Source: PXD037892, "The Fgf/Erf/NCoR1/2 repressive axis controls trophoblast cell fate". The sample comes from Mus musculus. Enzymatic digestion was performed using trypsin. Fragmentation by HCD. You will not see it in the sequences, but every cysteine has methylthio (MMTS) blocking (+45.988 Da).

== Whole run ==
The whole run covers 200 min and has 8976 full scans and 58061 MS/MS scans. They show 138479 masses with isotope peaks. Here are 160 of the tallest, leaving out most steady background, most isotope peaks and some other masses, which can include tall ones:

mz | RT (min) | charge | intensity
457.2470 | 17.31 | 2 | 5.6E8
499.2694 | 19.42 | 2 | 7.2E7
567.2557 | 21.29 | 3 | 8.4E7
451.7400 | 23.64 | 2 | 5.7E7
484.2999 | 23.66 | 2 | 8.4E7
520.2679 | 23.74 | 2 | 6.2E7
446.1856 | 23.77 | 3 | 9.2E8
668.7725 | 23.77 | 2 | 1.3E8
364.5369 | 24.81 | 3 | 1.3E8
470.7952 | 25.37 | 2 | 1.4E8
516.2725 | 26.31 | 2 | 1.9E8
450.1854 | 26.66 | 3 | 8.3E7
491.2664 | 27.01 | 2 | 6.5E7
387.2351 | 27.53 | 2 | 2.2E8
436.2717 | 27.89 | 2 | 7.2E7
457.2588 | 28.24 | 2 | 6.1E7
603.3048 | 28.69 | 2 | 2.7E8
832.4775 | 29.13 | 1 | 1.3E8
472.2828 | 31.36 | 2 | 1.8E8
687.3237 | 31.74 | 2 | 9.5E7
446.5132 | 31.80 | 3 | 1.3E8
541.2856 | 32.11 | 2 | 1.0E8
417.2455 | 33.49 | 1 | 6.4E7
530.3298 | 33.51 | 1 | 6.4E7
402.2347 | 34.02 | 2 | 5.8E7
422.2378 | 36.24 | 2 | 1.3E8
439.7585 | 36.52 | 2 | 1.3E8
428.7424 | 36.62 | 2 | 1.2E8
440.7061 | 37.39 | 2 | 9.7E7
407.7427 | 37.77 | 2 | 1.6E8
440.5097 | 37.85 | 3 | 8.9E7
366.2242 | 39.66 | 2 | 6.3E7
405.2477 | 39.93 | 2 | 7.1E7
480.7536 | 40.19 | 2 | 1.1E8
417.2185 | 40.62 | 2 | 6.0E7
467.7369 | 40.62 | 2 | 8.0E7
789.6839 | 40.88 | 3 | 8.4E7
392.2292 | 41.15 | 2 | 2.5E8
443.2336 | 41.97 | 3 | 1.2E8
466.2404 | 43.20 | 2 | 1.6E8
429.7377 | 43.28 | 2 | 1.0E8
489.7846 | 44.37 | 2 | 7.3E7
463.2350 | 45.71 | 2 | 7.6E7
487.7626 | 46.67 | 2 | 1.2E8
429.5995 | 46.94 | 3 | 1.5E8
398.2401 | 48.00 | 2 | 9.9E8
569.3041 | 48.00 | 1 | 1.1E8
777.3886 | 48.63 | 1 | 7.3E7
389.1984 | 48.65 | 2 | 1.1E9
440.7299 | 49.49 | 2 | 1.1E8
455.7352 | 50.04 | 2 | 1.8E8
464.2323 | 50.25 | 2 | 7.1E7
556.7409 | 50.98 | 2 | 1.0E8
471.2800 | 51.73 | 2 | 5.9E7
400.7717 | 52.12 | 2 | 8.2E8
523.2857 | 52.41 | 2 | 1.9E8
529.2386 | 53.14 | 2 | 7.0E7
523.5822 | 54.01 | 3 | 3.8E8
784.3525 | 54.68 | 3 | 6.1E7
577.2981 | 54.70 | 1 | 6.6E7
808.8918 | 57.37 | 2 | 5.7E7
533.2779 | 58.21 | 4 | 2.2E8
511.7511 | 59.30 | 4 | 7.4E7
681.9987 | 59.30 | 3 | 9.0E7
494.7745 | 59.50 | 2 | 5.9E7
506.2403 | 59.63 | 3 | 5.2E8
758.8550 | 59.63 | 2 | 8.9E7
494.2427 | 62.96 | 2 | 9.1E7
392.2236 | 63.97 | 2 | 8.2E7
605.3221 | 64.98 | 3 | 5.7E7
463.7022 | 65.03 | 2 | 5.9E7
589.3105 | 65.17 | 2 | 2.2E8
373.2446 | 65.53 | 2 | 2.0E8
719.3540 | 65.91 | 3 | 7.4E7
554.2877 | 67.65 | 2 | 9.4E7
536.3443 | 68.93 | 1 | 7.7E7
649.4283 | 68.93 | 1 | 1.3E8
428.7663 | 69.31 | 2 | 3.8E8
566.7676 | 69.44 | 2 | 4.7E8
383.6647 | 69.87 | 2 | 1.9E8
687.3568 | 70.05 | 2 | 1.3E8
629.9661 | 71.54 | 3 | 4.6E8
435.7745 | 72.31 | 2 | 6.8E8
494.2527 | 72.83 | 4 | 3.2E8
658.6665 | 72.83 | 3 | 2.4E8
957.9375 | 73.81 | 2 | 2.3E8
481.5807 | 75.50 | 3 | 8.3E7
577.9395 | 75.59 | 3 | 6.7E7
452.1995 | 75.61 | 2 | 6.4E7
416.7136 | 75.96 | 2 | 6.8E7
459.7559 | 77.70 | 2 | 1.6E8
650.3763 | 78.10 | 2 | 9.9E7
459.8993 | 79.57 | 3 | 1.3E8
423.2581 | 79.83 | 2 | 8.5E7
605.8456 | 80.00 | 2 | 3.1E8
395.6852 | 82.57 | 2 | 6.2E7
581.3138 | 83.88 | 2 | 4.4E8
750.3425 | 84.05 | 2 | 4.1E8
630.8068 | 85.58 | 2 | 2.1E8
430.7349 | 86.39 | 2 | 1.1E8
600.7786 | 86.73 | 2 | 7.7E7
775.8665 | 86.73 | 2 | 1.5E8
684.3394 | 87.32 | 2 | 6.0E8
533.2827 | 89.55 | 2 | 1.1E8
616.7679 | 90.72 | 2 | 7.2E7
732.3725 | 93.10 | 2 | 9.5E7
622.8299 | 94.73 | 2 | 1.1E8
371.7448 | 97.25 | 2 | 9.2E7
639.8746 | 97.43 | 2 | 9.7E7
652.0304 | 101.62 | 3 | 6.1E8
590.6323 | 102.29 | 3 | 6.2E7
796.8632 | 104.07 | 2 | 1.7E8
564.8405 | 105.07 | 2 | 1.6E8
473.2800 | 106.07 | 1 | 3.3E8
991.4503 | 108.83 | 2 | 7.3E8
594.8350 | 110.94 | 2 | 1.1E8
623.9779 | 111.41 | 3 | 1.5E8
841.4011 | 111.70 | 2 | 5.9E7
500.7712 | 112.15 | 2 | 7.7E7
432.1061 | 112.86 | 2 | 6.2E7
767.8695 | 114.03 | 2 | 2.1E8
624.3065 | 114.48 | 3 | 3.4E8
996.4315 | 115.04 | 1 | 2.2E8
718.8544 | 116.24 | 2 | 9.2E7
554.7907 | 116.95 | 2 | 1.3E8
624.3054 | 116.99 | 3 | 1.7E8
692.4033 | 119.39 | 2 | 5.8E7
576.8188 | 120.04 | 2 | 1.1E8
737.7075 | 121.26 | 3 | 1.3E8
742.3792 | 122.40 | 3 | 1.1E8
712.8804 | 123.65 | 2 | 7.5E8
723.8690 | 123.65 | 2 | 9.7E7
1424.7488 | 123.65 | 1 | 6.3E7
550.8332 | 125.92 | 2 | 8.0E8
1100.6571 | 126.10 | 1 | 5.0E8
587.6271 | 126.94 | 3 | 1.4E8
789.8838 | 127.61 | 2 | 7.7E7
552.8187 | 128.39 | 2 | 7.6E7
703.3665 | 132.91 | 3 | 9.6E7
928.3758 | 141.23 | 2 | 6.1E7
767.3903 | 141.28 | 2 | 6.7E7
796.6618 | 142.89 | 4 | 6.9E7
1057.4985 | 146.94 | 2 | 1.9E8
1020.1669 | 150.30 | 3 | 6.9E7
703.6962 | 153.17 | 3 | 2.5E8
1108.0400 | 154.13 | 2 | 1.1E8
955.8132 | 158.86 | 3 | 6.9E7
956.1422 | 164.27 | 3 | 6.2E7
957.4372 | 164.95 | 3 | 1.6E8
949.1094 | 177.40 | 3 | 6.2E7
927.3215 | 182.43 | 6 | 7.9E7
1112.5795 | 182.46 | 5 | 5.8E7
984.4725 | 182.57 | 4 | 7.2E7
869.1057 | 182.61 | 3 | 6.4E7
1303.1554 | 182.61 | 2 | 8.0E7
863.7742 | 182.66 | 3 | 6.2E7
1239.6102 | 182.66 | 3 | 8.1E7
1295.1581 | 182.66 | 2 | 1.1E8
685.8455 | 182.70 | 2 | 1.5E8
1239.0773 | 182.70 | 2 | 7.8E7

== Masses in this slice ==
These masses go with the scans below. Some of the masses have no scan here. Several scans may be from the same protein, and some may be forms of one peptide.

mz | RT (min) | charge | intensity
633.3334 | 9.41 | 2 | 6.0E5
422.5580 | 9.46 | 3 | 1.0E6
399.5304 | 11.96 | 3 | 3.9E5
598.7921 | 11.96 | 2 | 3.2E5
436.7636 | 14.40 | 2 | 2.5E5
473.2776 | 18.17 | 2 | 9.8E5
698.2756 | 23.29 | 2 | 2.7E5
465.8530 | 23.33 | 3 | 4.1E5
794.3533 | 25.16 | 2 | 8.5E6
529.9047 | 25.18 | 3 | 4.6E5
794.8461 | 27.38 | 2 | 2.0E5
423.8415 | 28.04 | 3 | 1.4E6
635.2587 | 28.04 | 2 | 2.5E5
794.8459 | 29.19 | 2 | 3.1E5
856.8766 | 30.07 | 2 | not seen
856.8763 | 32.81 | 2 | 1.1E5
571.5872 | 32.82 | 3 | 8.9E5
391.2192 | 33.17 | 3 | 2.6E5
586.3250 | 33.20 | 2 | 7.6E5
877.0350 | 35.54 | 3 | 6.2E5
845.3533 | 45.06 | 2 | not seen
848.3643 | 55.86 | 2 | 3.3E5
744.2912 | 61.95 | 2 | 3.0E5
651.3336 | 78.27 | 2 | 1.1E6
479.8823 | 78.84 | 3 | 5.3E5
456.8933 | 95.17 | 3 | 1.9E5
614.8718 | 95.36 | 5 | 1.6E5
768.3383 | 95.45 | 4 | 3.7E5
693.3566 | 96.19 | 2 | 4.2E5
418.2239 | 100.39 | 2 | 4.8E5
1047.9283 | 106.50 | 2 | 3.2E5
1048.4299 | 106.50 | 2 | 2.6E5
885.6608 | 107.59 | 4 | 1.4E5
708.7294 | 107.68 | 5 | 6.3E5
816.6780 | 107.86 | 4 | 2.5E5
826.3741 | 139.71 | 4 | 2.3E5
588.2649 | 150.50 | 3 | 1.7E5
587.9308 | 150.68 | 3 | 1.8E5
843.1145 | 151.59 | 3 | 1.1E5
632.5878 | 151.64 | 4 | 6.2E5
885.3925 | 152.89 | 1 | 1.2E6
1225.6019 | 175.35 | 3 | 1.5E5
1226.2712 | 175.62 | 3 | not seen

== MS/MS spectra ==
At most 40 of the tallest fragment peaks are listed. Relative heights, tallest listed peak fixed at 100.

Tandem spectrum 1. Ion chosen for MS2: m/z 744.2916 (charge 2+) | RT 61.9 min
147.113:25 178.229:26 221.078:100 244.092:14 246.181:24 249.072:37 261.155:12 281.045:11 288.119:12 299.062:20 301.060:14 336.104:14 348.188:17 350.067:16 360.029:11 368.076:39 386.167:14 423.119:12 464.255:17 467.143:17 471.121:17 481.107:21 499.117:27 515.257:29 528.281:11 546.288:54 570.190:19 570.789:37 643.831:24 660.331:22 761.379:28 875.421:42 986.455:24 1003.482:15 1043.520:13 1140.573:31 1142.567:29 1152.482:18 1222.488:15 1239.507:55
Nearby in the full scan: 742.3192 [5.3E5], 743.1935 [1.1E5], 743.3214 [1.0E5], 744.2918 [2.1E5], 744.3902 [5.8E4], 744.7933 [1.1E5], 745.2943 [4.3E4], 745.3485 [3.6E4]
Assigned peaks: y1 147.113, a2 221.078, b2 249.072, y2 261.155, b3 336.104, y3 348.188, y5-H2O 528.281, y5 546.288, y6 660.331, y7 761.379, y8 875.421, y9-NH3 986.455, y9 1003.482, y10 1152.482, y11-NH3 1222.488, y11 1239.507
Leading candidate: CVSCQNTNPTSNK (99%)
From: E3 SUMO-protein ligase RanBP2 (Ranbp2, Q9ERU9)

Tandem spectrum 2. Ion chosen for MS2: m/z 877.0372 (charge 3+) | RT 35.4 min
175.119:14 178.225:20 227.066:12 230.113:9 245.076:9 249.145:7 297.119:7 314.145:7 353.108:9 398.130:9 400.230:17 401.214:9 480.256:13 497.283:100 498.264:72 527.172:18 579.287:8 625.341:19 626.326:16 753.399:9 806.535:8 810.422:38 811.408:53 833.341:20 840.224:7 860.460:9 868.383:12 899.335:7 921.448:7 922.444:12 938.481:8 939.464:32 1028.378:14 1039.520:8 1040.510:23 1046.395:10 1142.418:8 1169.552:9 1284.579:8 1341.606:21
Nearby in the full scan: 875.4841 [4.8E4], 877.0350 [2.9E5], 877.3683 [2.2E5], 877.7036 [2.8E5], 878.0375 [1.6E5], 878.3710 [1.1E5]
Assigned peaks: y1 175.119, b2-H2O 227.066, b2 245.076, y4^2 249.145, int. GQQ 314.145, b4-H2O 398.130, y3 400.230, y4-NH3 480.256, y4 497.283, b5-H2O 527.172, y5 625.341, y6 753.399, y7 810.422, b8-H2O 899.335, y8-NH3 922.444, y8 939.464, b9-H2O 1028.378, y9 1040.510, b9 1046.395, b10-H2O 1142.418, y10 1169.552, y11 1284.579, y12 1341.606
Leading candidate: EDGNEEDKENQGDETQ[Deamidated]GQQPPQR (75%) or EDGNEEDKENQGDETQGQQ[Deamidated]PPQR (10%) or EDGNEEDKENQGDETQGQ[Deamidated]QPPQR (10%)
The doubt is over which residue is modified.
From: Y-box-binding protein 1 (Ybx1, P62960)

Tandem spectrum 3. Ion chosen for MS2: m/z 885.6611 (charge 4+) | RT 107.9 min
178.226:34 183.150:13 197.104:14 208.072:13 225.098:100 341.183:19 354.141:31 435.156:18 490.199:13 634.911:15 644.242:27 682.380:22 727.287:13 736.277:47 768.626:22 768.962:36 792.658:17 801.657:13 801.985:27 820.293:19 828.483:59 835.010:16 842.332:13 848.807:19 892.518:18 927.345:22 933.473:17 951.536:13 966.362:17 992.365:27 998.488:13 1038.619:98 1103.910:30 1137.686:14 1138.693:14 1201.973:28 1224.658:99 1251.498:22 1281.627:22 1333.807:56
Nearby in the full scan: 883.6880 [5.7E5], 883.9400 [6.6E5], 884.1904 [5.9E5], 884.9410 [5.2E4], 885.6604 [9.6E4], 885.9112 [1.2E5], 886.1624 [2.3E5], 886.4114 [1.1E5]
Assigned peaks: a2 197.104, b2 225.098, int. PDK 341.183, b3 354.141, b10^2 490.199, b19^3 644.242, int. PDKIEV 682.380, b21^3 736.277, b22^3 768.626, b22^3 isotope 768.962, b23^3 801.657, b23^3 isotope 801.985, b16^2 820.293, y7 828.483, b9 842.332, b17^2 848.807, y9 1038.619, b21^2 1103.910, y10 1137.686, y10 isotope 1138.693, b23^2 1201.973, b24^2 1251.498, y12 1333.807
Leading candidate: SHETDGGSAHGDEEDDGPHFEPVVPLPDKIEVK (90%)
From: E3 SUMO-protein ligase RanBP2 (Ranbp2, Q9ERU9)

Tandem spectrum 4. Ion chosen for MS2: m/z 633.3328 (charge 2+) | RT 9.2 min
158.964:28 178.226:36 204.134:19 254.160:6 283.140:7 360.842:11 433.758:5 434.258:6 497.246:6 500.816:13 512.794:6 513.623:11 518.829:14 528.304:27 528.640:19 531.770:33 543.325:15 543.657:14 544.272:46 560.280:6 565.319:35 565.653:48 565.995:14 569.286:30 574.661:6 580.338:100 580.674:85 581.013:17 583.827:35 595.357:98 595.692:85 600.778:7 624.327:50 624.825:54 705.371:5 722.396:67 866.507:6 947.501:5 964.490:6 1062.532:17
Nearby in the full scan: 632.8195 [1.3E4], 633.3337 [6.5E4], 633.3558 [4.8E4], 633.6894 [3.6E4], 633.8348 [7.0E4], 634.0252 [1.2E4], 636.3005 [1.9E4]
Assigned peaks: y2 204.134, b2 254.160, b4 497.246, b9^2 531.770, y5 544.272, b10^2 560.280, precursor-H2O^2 624.327, precursor-NH3^2 624.825, b6-NH3 705.371, b6 722.396, b8 947.501, b9 1062.532
Leading candidate: RPENPKPQDGK (99%)
From: Y-box-binding protein 1 (Ybx1, P62960)

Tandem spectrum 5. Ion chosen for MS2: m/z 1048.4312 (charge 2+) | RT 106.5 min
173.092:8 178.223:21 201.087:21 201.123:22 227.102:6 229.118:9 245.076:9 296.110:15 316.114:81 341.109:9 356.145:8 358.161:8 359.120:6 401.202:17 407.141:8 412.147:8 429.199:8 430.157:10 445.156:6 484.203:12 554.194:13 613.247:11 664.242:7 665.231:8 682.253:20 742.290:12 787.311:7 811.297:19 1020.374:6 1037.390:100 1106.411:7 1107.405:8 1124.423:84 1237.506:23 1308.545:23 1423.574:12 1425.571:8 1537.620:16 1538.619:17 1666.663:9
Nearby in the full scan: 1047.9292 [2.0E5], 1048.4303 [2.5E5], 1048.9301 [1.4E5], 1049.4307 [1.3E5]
Assigned peaks: a2 173.092, b2 201.087, int. LS 201.123, int. PE 227.102, int. DI 229.118, int. ED 245.076, y2 296.110, b3 316.114, int. END-H2O 341.109, int. PEE 356.145, int. EDI 358.161, int. END 359.120, a4 401.202, y3-H2O 407.141, b4 429.199, int. ENDA 430.157, int. PEEQ 484.203, y4 554.194, int. PEEQE 613.247, y5-H2O 664.242, y5-NH3 665.231, y5 682.253, int. PEEQEE 742.290, b7 787.311, y6 811.297, y8-NH3 1020.374, y8 1037.390, y9-H2O 1106.411, y9-NH3 1107.405, y9 1124.423, y10 1237.506, y11 1308.545, y12 1423.574, y13 1537.620, y13 isotope 1538.619, y14 1666.663
Leading candidate: AEDIENDALSPEEQEECK at M+1 (99%)
From: E3 SUMO-protein ligase RanBP2 (Ranbp2, Q9ERU9)

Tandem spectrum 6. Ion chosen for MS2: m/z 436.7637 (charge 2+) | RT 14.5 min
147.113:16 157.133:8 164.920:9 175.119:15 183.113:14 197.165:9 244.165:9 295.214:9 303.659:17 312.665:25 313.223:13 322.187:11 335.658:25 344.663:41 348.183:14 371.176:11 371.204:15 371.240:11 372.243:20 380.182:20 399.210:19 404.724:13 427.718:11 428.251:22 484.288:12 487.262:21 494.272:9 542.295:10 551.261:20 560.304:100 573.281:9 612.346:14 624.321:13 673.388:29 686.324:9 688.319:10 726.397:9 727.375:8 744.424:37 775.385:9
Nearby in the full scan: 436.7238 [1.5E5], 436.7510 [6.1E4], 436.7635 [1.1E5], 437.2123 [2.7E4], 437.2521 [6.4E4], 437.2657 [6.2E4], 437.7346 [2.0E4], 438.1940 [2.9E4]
Assigned peaks: y1 147.113, b2-NH3 183.113, b3-H2O 295.214, b3 313.223, precursor-NH3^2 428.251, y6-H2O 542.295, y6 560.304, y7 673.388, y8 744.424
Leading candidate: KALPGTSAK (98%)
From: E3 SUMO-protein ligase RanBP2 (Ranbp2, Q9ERU9)

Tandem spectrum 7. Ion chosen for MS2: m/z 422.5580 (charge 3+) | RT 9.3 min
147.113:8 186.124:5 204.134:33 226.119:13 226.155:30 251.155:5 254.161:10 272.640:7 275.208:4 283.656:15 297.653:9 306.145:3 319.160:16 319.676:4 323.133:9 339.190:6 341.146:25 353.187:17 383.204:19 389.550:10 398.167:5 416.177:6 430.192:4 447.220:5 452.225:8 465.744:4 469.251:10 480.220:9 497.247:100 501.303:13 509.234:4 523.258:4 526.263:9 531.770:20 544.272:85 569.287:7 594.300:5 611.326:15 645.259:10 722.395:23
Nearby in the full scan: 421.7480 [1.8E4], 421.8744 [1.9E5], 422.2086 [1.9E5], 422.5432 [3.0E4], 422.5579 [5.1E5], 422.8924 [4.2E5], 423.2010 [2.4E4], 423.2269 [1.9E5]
Same neutral mass as scan 4, in a different charge state and at about the same time. The peaks in common include that scan's b2, b4, b6, b9^2, y2 and y5.
Assigned peaks: y1 147.113, y2-H2O 186.124, y2 204.134, int. PQ 226.119, int. PK 226.155, b2 254.161, y5^2 272.640, b5^2 297.653, y3 319.160, int. PEN-H2O 323.133, int. PEN 341.146, b6-NH3^2 353.187, b3 383.204, int. PQDG 398.167, y4-NH3 430.192, y4 447.220, b8-NH3^2 465.744, a4 469.251, b4-NH3 480.220, b4 497.247, b9-NH3^2 523.258, y5-H2O 526.263, b9^2 531.770, y5 544.272, b5 594.300, b6 722.395
Leading candidate: RPENPKPQDGK (99%)
From: Y-box-binding protein 1 (Ybx1, P62960)

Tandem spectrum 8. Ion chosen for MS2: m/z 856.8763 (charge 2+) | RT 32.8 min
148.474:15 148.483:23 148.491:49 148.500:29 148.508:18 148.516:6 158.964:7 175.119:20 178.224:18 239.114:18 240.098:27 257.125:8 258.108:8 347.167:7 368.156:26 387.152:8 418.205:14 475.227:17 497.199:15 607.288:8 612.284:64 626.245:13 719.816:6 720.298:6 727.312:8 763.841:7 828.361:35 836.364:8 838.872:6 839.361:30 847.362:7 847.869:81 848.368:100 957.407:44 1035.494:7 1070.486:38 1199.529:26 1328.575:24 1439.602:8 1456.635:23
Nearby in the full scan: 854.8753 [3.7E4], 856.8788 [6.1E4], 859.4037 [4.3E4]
Assigned peaks: y1 175.119, b2-H2O 239.114, b2-NH3 240.098, b2 257.125, int. QE 258.108, y3 347.167, b3-NH3 368.156, int. QEE 387.152, y4 418.205, y5 475.227, b4-NH3 497.199, y6 612.284, b5-NH3 626.245, y13-H2O^2 719.816, y13-NH3^2 720.298, y7 727.312, y8 828.361, precursor-H2O^2 847.869, precursor-NH3^2 848.368, y9 957.407, y10 1070.486, y11 1199.529, y12 1328.575, y13-NH3 1439.602, y13 1456.635
Leading candidate: QQQEELETDHGAGDR (99%)
From: Bystin (Bysl, O54825)

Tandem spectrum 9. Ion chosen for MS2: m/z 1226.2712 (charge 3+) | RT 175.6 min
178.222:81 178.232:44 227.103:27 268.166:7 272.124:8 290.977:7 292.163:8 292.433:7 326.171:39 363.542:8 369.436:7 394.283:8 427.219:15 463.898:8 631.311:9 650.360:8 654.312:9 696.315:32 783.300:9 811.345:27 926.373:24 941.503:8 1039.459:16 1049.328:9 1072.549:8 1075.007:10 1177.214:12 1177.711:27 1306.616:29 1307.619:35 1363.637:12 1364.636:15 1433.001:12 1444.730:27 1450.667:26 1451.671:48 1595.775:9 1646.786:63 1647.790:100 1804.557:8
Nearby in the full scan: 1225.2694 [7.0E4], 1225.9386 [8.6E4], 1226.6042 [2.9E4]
Assigned peaks: int. VAP 268.166, int. SPS 272.124, int. PEV 326.171, int. PEVT 427.219, y6 696.315, y7 811.345, y8 926.373, y9 1039.459, y12 1306.616, y12 isotope 1307.619, y13 1363.637, y13 isotope 1364.636, y14 1450.667, y14 isotope 1451.671, y16 1646.786, y16 isotope 1647.790
Leading candidate: LASPSGSTSSGLEVVAPEVTSAPVSGPGILDDSATICR at M+3 (60%)
From: Transcription intermediary factor 1-beta (Trim28, Q62318), if the peptide is right

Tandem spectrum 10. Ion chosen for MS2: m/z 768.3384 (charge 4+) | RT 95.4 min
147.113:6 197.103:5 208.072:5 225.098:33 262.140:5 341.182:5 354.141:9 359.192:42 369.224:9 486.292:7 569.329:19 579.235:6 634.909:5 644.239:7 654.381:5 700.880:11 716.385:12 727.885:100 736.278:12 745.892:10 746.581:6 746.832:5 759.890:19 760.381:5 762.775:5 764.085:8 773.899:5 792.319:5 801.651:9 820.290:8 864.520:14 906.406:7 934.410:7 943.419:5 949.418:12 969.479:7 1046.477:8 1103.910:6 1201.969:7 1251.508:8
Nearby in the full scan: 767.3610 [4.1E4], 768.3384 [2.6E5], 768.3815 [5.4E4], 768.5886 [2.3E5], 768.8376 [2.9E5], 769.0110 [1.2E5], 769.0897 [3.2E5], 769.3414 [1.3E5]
Compared with scan 3, the neutral mass is about 469.29 Da lighter. The peaks in common include scan 3's b3, b16^2, b19^3, b21^2, b21^3, b23^2, b23^3 and b24^2. Shifted by that mass: that scan's y7 to 359.192 (y3 here), y9 to 569.329 (y5 here), y12 to 864.520 (y8 here).
Assigned peaks: y1 147.113, a2 197.103, b2 225.098, y2 262.140, y3-H2O 341.182, b3 354.141, y3 359.192, y5 569.329, b19^3 644.239, y13^2 716.385, b21^3 736.278, y28^4 746.581, y28^4 isotope 746.832, b15^2 762.775, precursor-NH3^4 764.085, y14^2 773.899, b23^3 801.651, b16^2 820.290, y8 864.520, y26^3 906.406, y27^3 949.418, y19^2 1046.477, b21^2 1103.910, b23^2 1201.969, b24^2 1251.508
Leading candidate: SHETDGGSAHGDEEDDGPHFEPVVPLPDK (90%)
From: E3 SUMO-protein ligase RanBP2 (Ranbp2, Q9ERU9)

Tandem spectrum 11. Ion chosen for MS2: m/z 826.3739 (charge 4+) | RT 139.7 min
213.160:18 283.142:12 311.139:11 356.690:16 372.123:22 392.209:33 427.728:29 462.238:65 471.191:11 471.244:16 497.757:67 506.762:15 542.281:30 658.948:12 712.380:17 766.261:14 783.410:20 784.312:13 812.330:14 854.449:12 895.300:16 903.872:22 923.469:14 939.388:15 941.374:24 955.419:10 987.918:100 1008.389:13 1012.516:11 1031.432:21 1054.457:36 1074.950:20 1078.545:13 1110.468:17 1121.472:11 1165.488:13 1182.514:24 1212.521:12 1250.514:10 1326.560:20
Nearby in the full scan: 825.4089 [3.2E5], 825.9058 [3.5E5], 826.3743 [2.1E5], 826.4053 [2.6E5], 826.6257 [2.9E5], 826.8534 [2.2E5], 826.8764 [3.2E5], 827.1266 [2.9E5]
Assigned peaks: int. PAGG 283.142, b8^2 356.690, b9^2 392.209, b10^2 427.728, b11-H2O^2 462.238, b11^2 471.244, b12-H2O^2 497.757, b12^2 506.762, b13^2 542.281, y19^3 658.948, b8 712.380, y6 766.261, b9 783.410, b10 854.449, y7 895.300, y17^2 903.872, b11-H2O 923.469, y18^2 939.388, y19^2 987.918, y8 1008.389, b12 1012.516, y20^2 1031.432, y21^2 1074.950, y22^2 1110.468, y9 1121.472, y10 1250.514
Leading candidate: RPAASSAAAASAAASSPAGGGGEAQELLEHCGVCR (90%)
From: Transcription intermediary factor 1-beta (Trim28, Q62318)

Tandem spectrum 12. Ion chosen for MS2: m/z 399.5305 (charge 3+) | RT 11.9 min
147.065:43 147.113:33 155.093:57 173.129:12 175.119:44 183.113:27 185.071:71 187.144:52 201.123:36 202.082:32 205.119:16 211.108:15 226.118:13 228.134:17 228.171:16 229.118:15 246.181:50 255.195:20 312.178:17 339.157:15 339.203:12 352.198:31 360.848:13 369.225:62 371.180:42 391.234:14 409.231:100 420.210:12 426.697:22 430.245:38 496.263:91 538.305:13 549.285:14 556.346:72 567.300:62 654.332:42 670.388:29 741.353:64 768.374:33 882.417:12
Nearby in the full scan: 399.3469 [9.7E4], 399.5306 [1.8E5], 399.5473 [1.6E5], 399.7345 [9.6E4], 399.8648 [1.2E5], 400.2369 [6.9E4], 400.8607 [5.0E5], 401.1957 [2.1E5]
Assigned peaks: y1 175.119, y3^2 205.119, b2-NH3 211.108, b2 228.134, y2 312.178, y3 409.231, y4 496.263, y5-H2O 549.285, y5 567.300, y6 654.332, y7 768.374, y8 882.417
Leading candidate: LNSNNSASPHR (99%)
From: E3 SUMO-protein ligase RanBP2 (Ranbp2, Q9ERU9)

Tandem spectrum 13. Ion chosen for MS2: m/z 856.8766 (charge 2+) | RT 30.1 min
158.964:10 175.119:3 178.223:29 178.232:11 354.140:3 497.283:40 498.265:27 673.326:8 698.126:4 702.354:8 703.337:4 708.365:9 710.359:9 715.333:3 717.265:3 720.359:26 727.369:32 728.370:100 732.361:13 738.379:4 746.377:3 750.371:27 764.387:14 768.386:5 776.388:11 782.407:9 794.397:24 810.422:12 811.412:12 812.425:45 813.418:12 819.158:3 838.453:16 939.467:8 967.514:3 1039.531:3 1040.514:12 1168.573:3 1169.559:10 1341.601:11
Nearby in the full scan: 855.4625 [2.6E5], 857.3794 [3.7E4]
Assigned peaks: y1 175.119, b3-H2O 354.140, y4 497.283, y7 811.412, y8 939.467, y9 1040.514, y10 1169.559, y12 1341.601
Leading candidate: ENQGDETQGQQ[Deamidated]PPQR (45%) or ENQGDETQGQ[Deamidated]QPPQR (25%) or ENQGDETQ[Deamidated]GQQPPQR (25%)
The doubt is over which residue is modified.
From: Y-box-binding protein 1 (Ybx1, P62960)

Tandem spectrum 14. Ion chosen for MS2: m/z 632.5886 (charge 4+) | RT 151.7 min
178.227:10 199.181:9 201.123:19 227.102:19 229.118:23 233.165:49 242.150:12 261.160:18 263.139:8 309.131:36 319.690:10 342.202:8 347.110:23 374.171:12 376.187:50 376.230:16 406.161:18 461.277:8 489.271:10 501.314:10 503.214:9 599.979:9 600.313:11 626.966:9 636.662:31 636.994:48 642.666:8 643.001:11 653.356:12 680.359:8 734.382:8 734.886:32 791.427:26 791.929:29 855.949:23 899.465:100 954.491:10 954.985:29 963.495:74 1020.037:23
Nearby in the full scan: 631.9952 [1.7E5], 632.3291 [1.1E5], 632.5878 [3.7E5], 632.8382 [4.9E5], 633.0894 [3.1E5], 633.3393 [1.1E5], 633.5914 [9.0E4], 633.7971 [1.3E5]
Assigned peaks: int. DL-CO 201.123, int. DL 229.118, a2 233.165, int. IQ 242.150, b2 261.160, y5^2 319.690, int. DLI 342.202, b3 376.187, y6^2 376.230, a4 461.277, b4 489.271, y4 501.314, y15^3 599.979, y15^3 isotope 600.313, y16^3 642.666, y16^3 isotope 643.001, y11^2 653.356, y17^3 680.359, y12^2 734.886, y13^2 791.427, y13^2 isotope 791.929, y14^2 855.949, y15^2 899.465, y16-H2O^2 954.491, y16-NH3^2 954.985, y16^2 963.495, y17^2 1020.037
Leading candidate: LFDLIQSELYARPDDIHVNIR (99%)
From: E3 SUMO-protein ligase RanBP2 (Ranbp2, Q9ERU9)

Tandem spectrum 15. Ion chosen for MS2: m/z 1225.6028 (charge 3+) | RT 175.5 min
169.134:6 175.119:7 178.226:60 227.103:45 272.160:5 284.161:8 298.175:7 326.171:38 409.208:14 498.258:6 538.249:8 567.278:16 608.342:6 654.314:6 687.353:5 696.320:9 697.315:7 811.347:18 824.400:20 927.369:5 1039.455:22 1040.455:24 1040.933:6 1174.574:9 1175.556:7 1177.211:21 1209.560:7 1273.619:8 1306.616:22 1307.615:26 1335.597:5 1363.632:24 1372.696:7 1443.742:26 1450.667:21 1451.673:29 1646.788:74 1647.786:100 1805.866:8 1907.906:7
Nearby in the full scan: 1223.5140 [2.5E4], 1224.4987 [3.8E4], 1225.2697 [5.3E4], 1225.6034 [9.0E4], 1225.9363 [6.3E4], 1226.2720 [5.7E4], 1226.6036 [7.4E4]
Assigned peaks: y1 175.119, b3 272.160, int. PVS 284.161, int. PEV 326.171, y4 538.249, y6 696.320, y7 811.347, y9 1039.455, y9 isotope 1040.455, y11 1209.560, b14 1273.619, y12 1306.616, y12 isotope 1307.615, y13 1363.632, b15 1372.696, b16 1443.742, y14 1450.667, y14 isotope 1451.673, y16 1646.788, y16 isotope 1647.786
Leading candidate: LASPSGSTSSGLEVVAPEVTSAPVSGPGILDDSATICR at M+1 (90%)
From: Transcription intermediary factor 1-beta (Trim28, Q62318)

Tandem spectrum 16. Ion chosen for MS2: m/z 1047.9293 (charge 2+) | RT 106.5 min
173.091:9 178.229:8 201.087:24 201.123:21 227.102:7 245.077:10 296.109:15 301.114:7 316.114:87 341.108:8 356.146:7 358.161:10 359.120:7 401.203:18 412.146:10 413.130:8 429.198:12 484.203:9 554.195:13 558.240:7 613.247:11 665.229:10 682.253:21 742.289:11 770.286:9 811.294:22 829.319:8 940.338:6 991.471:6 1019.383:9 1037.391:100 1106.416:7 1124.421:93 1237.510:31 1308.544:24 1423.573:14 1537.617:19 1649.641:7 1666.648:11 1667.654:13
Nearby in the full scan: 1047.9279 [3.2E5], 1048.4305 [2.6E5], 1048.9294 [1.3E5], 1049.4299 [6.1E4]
Assigned peaks: a2 173.091, b2 201.087, int. LS 201.123, int. PE 227.102, int. ED 245.077, y2 296.109, int. NDA 301.114, b3 316.114, int. END-H2O 341.108, int. PEE 356.146, int. EDI 358.161, int. END 359.120, a4 401.203, b4 429.198, int. PEEQ 484.203, y4 554.195, b5 558.240, int. PEEQE 613.247, y5-NH3 665.229, y5 682.253, int. PEEQEE 742.289, b7-NH3 770.286, y6 811.294, y7 940.338, y8-H2O 1019.383, y8 1037.391, y9-H2O 1106.416, y9 1124.421, y10 1237.510, y11 1308.544, y12 1423.573, y13 1537.617, y14-NH3 1649.641, y14 1666.648, y14 isotope 1667.654
Leading candidate: AEDIENDALSPEEQEECK (99%)
From: E3 SUMO-protein ligase RanBP2 (Ranbp2, Q9ERU9)

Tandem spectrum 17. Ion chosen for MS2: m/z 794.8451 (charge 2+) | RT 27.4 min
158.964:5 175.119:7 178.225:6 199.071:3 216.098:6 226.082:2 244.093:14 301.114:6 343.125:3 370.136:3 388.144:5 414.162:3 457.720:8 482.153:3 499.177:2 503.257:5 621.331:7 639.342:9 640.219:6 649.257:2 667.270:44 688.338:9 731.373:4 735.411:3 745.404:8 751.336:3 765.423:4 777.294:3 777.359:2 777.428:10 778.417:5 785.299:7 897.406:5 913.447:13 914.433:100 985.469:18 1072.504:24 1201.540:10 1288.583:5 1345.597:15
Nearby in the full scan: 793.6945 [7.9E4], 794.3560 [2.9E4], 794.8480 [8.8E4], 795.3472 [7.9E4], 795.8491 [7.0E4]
Assigned peaks: y1 175.119, a2 216.098, b2-H2O 226.082, b2 244.093, b3 301.114, b4-H2O 370.136, b4 388.144, y8^2 457.720, b5-H2O 499.177, y4 503.257, y6 688.338, y8-NH3 897.406, y8 914.433, y9 985.469, y10 1072.504, y11 1201.540, y12 1288.583, y13 1345.597
Leading candidate: NEGSESAPEGQAQQ[Deamidated]R (55%) or NEGSESAPEGQAQ[Deamidated]QR (45%)
The doubt is over which residue is modified.
From: Y-box-binding protein 1 (Ybx1, P62960)

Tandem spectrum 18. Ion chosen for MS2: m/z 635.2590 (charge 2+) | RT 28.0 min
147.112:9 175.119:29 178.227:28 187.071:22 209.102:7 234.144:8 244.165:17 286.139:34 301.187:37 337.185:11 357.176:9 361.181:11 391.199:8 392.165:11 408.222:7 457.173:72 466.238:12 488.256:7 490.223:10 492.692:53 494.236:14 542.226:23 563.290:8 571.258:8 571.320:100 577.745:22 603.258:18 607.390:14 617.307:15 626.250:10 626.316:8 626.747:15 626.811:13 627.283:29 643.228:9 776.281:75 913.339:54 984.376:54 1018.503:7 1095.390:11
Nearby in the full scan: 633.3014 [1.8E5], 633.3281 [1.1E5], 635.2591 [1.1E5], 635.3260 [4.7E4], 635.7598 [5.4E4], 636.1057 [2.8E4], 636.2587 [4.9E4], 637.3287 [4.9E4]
Assigned peaks: y1 175.119, b2 187.071, int. AH 209.102, b3 286.139, b4 357.176, y3 361.181, y7^2 457.173, a5 466.238, y4 490.223, y8^2 492.692, b5 494.236, y9^2 542.226, y10^2 577.745, precursor-H2O^2 626.250, precursor-NH3^2 626.747, y5 627.283, b6 643.228, y6 776.281, y7 913.339, y8 984.376, b10 1095.390
Leading candidate: DAVAHCHEADR (99%)
From: E3 SUMO-protein ligase RanBP2 (Ranbp2, Q9ERU9)

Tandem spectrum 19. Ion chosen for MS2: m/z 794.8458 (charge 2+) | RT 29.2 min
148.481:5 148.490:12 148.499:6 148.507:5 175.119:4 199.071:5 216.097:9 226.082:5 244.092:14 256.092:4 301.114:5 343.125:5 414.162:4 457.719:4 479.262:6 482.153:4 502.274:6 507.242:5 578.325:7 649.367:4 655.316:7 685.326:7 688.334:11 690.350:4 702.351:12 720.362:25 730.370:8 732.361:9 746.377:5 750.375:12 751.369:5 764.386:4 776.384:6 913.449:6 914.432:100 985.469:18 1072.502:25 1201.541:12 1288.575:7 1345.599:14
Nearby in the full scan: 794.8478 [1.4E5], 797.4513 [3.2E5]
Assigned peaks: y1 175.119, a2 216.097, b2-H2O 226.082, b2 244.092, b3 301.114, y8^2 457.719, y4 502.274, y6 688.334, y8 914.432, y9 985.469, y10 1072.502, y11 1201.541, y12 1288.575, y13 1345.599
Leading candidate: NEGSESAPEGQ[Deamidated]AQQR (90%)
From: Y-box-binding protein 1 (Ybx1, P62960)

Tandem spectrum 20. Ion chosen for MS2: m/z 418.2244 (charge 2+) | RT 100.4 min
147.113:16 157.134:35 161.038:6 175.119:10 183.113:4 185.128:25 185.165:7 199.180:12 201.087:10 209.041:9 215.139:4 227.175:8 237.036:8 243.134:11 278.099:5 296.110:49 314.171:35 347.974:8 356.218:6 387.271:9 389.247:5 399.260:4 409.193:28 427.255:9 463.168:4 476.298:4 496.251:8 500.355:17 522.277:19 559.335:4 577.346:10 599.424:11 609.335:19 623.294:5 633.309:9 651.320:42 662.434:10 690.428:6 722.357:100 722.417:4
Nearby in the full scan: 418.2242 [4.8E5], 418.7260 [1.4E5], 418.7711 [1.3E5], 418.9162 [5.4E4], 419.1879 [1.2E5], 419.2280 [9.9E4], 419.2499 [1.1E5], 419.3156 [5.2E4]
Assigned peaks: y1 147.113, a2 157.134, b2 185.128, int. LL-CO 199.180, int. AE 201.087, int. EL-CO 215.139, int. LL 227.175, int. EL 243.134, y2-H2O 278.099, y2 296.110, b3 314.171, int. ELL 356.218, a4 399.260, y3 409.193, b4 427.255, y4 522.277, y5-H2O 633.309, y5 651.320, y6 722.357
Leading candidate: IAELLCK (99%)
From: E3 SUMO-protein ligase RanBP2 (Ranbp2, Q9ERU9)

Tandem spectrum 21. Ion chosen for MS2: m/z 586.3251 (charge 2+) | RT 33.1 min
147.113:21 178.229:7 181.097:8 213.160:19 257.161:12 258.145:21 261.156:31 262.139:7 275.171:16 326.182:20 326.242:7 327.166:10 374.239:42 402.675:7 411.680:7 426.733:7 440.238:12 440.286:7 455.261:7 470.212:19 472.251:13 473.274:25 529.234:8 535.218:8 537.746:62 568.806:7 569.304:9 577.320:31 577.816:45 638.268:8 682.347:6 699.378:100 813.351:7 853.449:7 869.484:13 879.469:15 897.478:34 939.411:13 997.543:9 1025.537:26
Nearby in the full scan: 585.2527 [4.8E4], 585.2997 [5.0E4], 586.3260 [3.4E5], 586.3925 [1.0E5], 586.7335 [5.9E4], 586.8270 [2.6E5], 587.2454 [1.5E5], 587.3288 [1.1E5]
Assigned peaks: y1 147.113, y2-H2O 257.161, y2-NH3 258.145, y2 275.171, b3-NH3 326.182, int. PTQ 327.166, b8-H2O^2 440.238, y4-H2O 455.261, b4 472.251, y4 473.274, y5-H2O 569.304, precursor-H2O^2 577.320, precursor-NH3^2 577.816, b6-NH3 682.347, b6 699.378, a8 869.484, b8-H2O 879.469, b8 897.478, a9 997.543, b9 1025.537
Leading candidate: RSVELNPTQK (90%)
From: E3 SUMO-protein ligase RanBP2 (Ranbp2, Q9ERU9)

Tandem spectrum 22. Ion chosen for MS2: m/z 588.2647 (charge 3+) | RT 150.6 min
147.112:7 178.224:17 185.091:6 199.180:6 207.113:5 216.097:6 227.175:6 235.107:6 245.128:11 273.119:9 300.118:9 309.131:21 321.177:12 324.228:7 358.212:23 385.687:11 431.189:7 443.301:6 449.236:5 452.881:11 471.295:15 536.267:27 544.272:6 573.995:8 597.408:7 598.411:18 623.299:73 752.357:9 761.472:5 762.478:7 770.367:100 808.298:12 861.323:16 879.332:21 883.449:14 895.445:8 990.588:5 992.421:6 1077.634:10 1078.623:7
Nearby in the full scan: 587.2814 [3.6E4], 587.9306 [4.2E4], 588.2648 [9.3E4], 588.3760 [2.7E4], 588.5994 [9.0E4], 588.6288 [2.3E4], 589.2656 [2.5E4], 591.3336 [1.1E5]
Assigned peaks: y1 147.112, int. FS-CO 207.113, int. QS 216.097, int. FS 235.107, b3 273.119, y3 321.177, y7^2 385.687, b5 431.189, y4 449.236, y5 536.267, b6 544.272, y6 623.299, y7-H2O 752.357, y7 770.367, b8 808.298, b9-H2O 861.323, b9 879.332, y8 883.449, b10 992.421
Leading candidate: SGQSALCDALFSSQSSK at M+1 (99%)
From: E3 SUMO-protein ligase RanBP2 (Ranbp2, Q9ERU9)

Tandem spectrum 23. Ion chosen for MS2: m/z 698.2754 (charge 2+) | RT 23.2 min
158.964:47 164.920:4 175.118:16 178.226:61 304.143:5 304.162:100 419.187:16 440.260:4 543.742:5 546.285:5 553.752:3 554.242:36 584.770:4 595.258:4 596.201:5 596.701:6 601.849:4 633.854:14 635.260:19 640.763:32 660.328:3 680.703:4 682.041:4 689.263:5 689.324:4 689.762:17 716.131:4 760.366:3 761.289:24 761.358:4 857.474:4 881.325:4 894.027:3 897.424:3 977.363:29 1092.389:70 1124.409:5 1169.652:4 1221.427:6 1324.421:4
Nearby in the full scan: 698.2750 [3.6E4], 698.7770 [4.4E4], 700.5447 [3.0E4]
Assigned peaks: y1 175.118, y2 304.162, y3 419.187, y5 635.260, y10^2 640.763, precursor-H2O^2 689.263, precursor-NH3^2 689.762, b6 761.289, y7 881.325, b8 977.363, b9 1092.389, y9 1124.409, b10 1221.427
Leading candidate: DRENMDTDDER (99%)
From: 60S ribosomal export protein NMD3 (Nmd3, Q99L48)

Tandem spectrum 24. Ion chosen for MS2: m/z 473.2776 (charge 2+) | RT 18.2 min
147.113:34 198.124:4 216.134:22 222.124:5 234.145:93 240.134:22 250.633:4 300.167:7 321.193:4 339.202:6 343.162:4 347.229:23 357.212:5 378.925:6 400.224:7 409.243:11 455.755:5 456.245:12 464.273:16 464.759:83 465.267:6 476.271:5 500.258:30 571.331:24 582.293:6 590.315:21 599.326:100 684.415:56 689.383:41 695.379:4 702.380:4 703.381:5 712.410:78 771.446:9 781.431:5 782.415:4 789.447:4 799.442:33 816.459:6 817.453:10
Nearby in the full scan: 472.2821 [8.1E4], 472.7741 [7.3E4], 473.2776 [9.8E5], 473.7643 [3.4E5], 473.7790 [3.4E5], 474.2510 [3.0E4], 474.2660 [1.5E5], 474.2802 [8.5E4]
Assigned peaks: y1 147.113, y2-H2O 216.134, b5^2 222.124, y2 234.145, b6^2 250.633, b7^2 300.167, y3 347.229, b9^2 400.224, precursor-H2O^2 464.273, b6 500.258, a7 571.331, b7-NH3 582.293, b7 599.326, a8 684.415, b8-NH3 695.379, b8 712.410, a9 771.446, b9-H2O 781.431, b9-NH3 782.415, y9 789.447, b9 799.442
Leading candidate: RSAGAGVISK (99%)
From: 60S ribosomal export protein NMD3 (Nmd3, Q99L48)
Likely interfering peptide: EKVNELSK (2+, m/z 473.76): b3 357.212, y4 476.271, y5 590.315, y6 689.383

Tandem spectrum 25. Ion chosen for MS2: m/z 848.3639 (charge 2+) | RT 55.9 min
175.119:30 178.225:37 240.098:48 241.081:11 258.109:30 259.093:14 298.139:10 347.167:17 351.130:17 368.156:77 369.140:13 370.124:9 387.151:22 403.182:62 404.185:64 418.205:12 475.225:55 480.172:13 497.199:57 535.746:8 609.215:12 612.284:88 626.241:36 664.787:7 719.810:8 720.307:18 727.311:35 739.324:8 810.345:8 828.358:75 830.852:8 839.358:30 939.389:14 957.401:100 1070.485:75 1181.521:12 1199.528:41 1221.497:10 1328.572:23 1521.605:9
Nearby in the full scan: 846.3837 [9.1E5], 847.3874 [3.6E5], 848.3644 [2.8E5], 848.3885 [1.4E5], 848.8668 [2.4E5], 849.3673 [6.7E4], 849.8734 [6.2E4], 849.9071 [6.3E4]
Against scan 8, this peptide measures about 17.02 Da lighter. The peaks in common include scan 8's y5, y6, y7, y8, y9, y10, y11 and y12. Moved by the same mass: scan 8's b2 to 240.098.
Assigned peaks: y1 175.119, b2 240.098, int. EE-H2O 241.081, int. QE 258.109, int. EE 259.093, y3 347.167, b3-NH3 351.130, b3 368.156, int. QEE-H2O 369.140, int. QEE 387.151, y4 418.205, y5 475.225, b4-NH3 480.172, b4 497.199, y10^2 535.746, b5-NH3 609.215, y6 612.284, b5 626.241, y12^2 664.787, y13-H2O^2 719.810, y13-NH3^2 720.307, y7 727.311, b6 739.324, y8-H2O 810.345, y8 828.358, precursor-H2O^2 839.358, y9-H2O 939.389, y9 957.401, y10 1070.485, y11-H2O 1181.521, y11 1199.528, b10 1221.497, y12 1328.572, b14 1521.605
Leading candidate: [Gln->pyro-Glu]-QQQEELETDHGAGDR (99%)
From: Bystin (Bysl, O54825)

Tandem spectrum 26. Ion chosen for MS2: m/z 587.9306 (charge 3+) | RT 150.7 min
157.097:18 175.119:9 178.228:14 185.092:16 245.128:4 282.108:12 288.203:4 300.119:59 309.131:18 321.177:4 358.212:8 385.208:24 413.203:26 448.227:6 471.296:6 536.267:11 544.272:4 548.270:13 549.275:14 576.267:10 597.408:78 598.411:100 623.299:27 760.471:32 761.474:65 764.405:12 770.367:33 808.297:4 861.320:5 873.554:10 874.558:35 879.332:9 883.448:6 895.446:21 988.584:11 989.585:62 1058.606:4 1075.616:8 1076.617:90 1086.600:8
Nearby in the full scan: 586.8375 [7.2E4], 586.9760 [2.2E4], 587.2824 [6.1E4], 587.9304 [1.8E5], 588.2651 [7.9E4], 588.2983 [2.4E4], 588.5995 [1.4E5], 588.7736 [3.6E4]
Assigned peaks: y3 321.177, y5 536.267, b6 544.272, y6 623.299, y7 770.367, b8 808.297, b9-H2O 861.320, b9 879.332, y8 883.448
Leading candidate: SGQSALCDALFSSQSSK (90%)
From: E3 SUMO-protein ligase RanBP2 (Ranbp2, Q9ERU9)

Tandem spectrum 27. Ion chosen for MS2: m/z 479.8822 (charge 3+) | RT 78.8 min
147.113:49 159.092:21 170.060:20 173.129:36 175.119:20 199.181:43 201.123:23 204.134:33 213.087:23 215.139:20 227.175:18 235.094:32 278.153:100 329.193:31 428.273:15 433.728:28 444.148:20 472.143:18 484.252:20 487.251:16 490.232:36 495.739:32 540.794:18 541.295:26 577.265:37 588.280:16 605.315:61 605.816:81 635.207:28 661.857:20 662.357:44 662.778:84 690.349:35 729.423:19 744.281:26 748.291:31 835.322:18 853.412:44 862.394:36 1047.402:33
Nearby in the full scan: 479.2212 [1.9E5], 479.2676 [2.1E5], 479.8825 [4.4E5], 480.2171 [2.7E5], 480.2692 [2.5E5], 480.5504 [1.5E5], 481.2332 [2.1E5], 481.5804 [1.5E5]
Assigned peaks: y1 147.113, a2 235.094, y2 278.153, int. CANH 472.143, y4 490.232, y8^2 495.739, y5 577.265, y10^2 588.280, y11^2 662.778, y6 690.349, b6 748.291, y7 853.412
Leading candidate: ICANHYISPDMK (99%)
From: E3 SUMO-protein ligase RanBP2 (Ranbp2, Q9ERU9)

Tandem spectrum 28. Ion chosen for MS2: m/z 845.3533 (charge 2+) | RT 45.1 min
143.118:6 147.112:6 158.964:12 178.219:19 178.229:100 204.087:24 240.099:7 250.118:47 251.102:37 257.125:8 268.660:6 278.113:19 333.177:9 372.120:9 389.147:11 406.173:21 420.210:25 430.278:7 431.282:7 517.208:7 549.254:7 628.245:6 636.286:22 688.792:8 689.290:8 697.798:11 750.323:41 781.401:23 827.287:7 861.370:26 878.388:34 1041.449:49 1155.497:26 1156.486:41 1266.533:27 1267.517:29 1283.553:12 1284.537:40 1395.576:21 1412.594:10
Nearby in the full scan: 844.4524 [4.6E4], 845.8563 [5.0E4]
Assigned peaks: y1 147.112, a2 250.118, int. QQ 257.125, b2 278.113, y3 333.177, b3-NH3 389.147, b3 406.173, y4 420.210, b4-NH3 517.208, y5 549.254, y6 636.286, y12-H2O^2 697.798, y7 750.323, y8-NH3 861.370, y8 878.388, y9 1041.449, y10 1156.486, y11-H2O 1266.533, y11-NH3 1267.517, y11 1284.537, y12-NH3 1395.576, y12 1412.594
Leading candidate: NYQQN[Deamidated]YQNSESGEK (90%) or NYQQ[Deamidated]NYQNSESGEK (5%)
The doubt is over which residue is modified.
From: Y-box-binding protein 1 (Ybx1, P62960)

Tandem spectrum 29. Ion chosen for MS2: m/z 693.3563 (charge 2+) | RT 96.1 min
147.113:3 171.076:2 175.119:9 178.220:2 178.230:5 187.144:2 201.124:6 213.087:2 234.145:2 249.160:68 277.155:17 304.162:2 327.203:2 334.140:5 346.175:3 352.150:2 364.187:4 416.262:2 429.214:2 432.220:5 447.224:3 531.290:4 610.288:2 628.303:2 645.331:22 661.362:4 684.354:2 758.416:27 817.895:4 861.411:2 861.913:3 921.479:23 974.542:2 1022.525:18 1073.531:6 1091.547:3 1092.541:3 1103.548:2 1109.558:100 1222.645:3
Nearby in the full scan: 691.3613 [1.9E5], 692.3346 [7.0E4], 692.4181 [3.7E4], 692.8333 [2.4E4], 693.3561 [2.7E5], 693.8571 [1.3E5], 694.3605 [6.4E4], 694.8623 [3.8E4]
Assigned peaks: y1 175.119, int. IS 201.124, a2 249.160, b2 277.155, y2 304.162, int. INV 327.203, int. STY-H2O 334.140, b3-H2O 346.175, int. STY 352.150, b3 364.187, y3 432.220, b4-H2O 447.224, y4 531.290, b5-H2O 610.288, b5 628.303, y5 645.331, precursor-H2O^2 684.354, y6 758.416, y7 921.479, y8 1022.525, y9-H2O 1091.547, y9-NH3 1092.541, y9 1109.558, y10 1222.645
Leading candidate: YISTYINVQER (99%)
From: E3 SUMO-protein ligase RanBP2 (Ranbp2, Q9ERU9)

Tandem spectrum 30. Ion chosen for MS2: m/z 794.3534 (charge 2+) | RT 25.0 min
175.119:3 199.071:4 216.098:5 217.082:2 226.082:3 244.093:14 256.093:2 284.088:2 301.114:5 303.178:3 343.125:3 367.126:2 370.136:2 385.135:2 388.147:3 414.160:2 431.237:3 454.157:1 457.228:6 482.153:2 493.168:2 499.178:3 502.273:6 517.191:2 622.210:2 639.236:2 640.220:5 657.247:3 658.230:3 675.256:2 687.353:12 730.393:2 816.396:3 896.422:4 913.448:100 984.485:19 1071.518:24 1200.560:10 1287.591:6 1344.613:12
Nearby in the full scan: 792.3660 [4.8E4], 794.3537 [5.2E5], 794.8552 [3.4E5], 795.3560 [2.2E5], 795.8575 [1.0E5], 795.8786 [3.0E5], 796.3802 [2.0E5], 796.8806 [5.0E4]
Compared with scan 19, the neutral mass is about 0.98 Da lighter. Shared peaks include scan 19's b2, b3, y1 and y4. Shifted by that mass, divided by the ion's charge: scan 19's y6 to 687.353, y8 to 913.448, y8^2 to 457.228, y9 to 984.485, y10 to 1071.518.
Assigned peaks: y1 175.119, int. SE-H2O 199.071, a2 216.098, int. SE 217.082, b2-H2O 226.082, b2 244.093, b3-NH3 284.088, b3 301.114, y2 303.178, b4-H2O 370.136, b4 388.147, y3 431.237, y8^2 457.228, b5-H2O 499.178, y4 502.273, b5 517.191, b7-H2O 657.247, b7-NH3 658.230, b7 675.256, y6 687.353, y7 816.396, y8-NH3 896.422, y8 913.448, y9 984.485, y10 1071.518, y11 1200.560, y12 1287.591, y13 1344.613
Leading candidate: NEGSESAPEGQAQQR (99%)
From: Y-box-binding protein 1 (Ybx1, P62960)

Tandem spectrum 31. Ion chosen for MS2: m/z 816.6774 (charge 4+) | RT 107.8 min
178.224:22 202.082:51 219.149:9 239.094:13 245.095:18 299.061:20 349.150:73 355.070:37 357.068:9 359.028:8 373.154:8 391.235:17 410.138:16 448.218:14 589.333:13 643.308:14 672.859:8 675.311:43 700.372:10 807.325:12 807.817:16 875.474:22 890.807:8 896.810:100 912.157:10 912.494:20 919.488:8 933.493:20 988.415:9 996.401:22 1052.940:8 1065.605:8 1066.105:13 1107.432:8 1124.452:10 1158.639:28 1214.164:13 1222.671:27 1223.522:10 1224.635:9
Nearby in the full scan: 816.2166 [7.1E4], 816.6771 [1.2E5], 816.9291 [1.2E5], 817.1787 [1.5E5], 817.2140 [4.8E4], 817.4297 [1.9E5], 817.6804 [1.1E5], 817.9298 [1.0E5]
Assigned peaks: b2 202.082, int. PM[Oxidation] 245.095, b3 349.150, int. QPM[Oxidation] 373.154, y3 391.235, b4 448.218, y5 589.333, y6-NH3 700.372, y24^3 896.810, y8 919.488, b9-NH3 988.415, y19^2 1065.605, y19^2 isotope 1066.105, y21^2 1158.639, y22-NH3^2 1214.164, y22^2 1222.671, y11 1224.635
Leading candidate: SNFVQPM[Oxidation]QGEVIR[Dimethyl]PPLTTPAHTTQPTPFK (30%)
From: E3 SUMO-protein ligase RanBP2 (Ranbp2, Q9ERU9), if the peptide is right

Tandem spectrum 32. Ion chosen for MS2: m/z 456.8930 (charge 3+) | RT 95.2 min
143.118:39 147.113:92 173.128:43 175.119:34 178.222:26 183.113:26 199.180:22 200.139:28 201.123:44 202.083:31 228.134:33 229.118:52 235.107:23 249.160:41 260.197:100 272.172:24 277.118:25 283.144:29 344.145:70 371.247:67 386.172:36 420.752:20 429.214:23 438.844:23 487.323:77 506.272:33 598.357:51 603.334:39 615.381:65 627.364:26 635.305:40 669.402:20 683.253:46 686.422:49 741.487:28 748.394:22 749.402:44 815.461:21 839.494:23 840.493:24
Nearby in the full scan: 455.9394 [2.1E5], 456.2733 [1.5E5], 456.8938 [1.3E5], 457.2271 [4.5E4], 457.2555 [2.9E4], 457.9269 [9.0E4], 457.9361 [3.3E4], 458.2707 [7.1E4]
Assigned peaks: y1 147.113, y2 260.197, y4 487.323, y5-NH3 598.357, y5 615.381, b5 683.253, y6 686.422, y7 815.461
Leading candidate: CKFEEAQNILK (99%)
From: E3 SUMO-protein ligase RanBP2 (Ranbp2, Q9ERU9)

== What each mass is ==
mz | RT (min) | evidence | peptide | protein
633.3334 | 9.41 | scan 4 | RPENPKPQDGK | Ybx1
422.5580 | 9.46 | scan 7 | RPENPKPQDGK | Ybx1
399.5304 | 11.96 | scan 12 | LNSNNSASPHR | Ranbp2
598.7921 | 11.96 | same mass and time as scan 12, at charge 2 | LNSNNSASPHR | Ranbp2
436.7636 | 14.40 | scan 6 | KALPGTSAK | Ranbp2
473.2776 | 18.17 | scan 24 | RSAGAGVISK | Nmd3
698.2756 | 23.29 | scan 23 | DRENMDTDDER | Nmd3
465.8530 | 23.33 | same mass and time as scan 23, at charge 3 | DRENMDTDDER | Nmd3
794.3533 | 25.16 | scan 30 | NEGSESAPEGQAQQR | Ybx1
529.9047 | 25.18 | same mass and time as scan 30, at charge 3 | NEGSESAPEGQAQQR | Ybx1
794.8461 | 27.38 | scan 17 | NEGSESAPEGQAQQ[Deamidated]R (site uncertain) | Ybx1
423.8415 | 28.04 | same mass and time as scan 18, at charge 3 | DAVAHCHEADR | Ranbp2
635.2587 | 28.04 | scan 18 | DAVAHCHEADR | Ranbp2
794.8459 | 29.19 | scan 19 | NEGSESAPEGQ[Deamidated]AQQR | Ybx1
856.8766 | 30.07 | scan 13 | ENQGDETQGQQ[Deamidated]PPQR (site uncertain) | Ybx1
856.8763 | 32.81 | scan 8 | QQQEELETDHGAGDR | Bysl
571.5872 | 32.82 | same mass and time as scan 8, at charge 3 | QQQEELETDHGAGDR | Bysl
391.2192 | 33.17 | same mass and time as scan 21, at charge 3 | RSVELNPTQK | Ranbp2
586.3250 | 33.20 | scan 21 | RSVELNPTQK | Ranbp2
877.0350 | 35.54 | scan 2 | EDGNEEDKENQGDETQ[Deamidated]GQQPPQR (site uncertain) | Ybx1
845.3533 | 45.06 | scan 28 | NYQQN[Deamidated]YQNSESGEK (site uncertain) | Ybx1
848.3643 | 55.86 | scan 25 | [Gln->pyro-Glu]-QQQEELETDHGAGDR | Bysl
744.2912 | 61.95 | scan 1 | CVSCQNTNPTSNK | Ranbp2
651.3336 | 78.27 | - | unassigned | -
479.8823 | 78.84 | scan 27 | ICANHYISPDMK | Ranbp2
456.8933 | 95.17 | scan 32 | CKFEEAQNILK | Ranbp2
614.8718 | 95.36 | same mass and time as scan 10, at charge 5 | SHETDGGSAHGDEEDDGPHFEPVVPLPDK | Ranbp2
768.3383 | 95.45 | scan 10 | SHETDGGSAHGDEEDDGPHFEPVVPLPDK | Ranbp2
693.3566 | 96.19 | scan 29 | YISTYINVQER | Ranbp2
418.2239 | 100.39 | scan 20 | IAELLCK | Ranbp2
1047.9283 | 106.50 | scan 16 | AEDIENDALSPEEQEECK | Ranbp2
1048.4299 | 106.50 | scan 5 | AEDIENDALSPEEQEECK at M+1 | Ranbp2
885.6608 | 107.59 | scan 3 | SHETDGGSAHGDEEDDGPHFEPVVPLPDKIEVK | Ranbp2
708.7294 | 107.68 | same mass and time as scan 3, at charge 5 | SHETDGGSAHGDEEDDGPHFEPVVPLPDKIEVK | Ranbp2
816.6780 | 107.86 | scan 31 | SNFVQPM[Oxidation]QGEVIR[Dimethyl]PPLTTPAHTTQPTPFK (only a guess) | Ranbp2, if the peptide is right
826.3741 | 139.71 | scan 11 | RPAASSAAAASAAASSPAGGGGEAQELLEHCGVCR | Trim28
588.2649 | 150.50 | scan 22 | SGQSALCDALFSSQSSK at M+1 | Ranbp2
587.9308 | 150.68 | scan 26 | SGQSALCDALFSSQSSK | Ranbp2
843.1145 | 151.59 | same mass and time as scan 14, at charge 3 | LFDLIQSELYARPDDIHVNIR | Ranbp2
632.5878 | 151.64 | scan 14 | LFDLIQSELYARPDDIHVNIR | Ranbp2
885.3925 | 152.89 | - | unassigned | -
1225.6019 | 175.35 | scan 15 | LASPSGSTSSGLEVVAPEVTSAPVSGPGILDDSATICR at M+1 | Trim28
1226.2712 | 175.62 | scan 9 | LASPSGSTSSGLEVVAPEVTSAPVSGPGILDDSATICR at M+3 (uncertain) | Trim28, if the peptide is right

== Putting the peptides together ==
- Scans 1, 3, 5, 6, 10, 12, 14, 16, 18, 20, 21, 22, 26, 27, 29 and 32: 14 peptides of E3 SUMO-protein ligase RanBP2 (Ranbp2, Q9ERU9). These scans cover residues 48-58, 85-94, 100-106, 150-170, 183-193, 380-396, 542-550, 691-708, 830-840, 1147-1179, 1236-1247, 1290-1300 and 1366-1378 of its 3053 residues. Scan 31 may belong here too.
- Scans 2, 4, 7, 13, 17, 19, 28 and 30: 5 peptides of Y-box-binding protein 1 (Ybx1, P62960). These scans cover residues 155-183, 255-277 and 289-299 of its 322 residues.
- Scans 11 and 15: 2 peptides of Transcription intermediary factor 1-beta (Trim28, Q62318). These scans cover residues 36-70 and 592-629 of its 834 residues. Scan 9 may belong here too.
- Scans 23 and 24: 2 peptides of 60S ribosomal export protein NMD3 (Nmd3, Q99L48). These scans cover residues 329-338 and 427-437 of its 503 residues.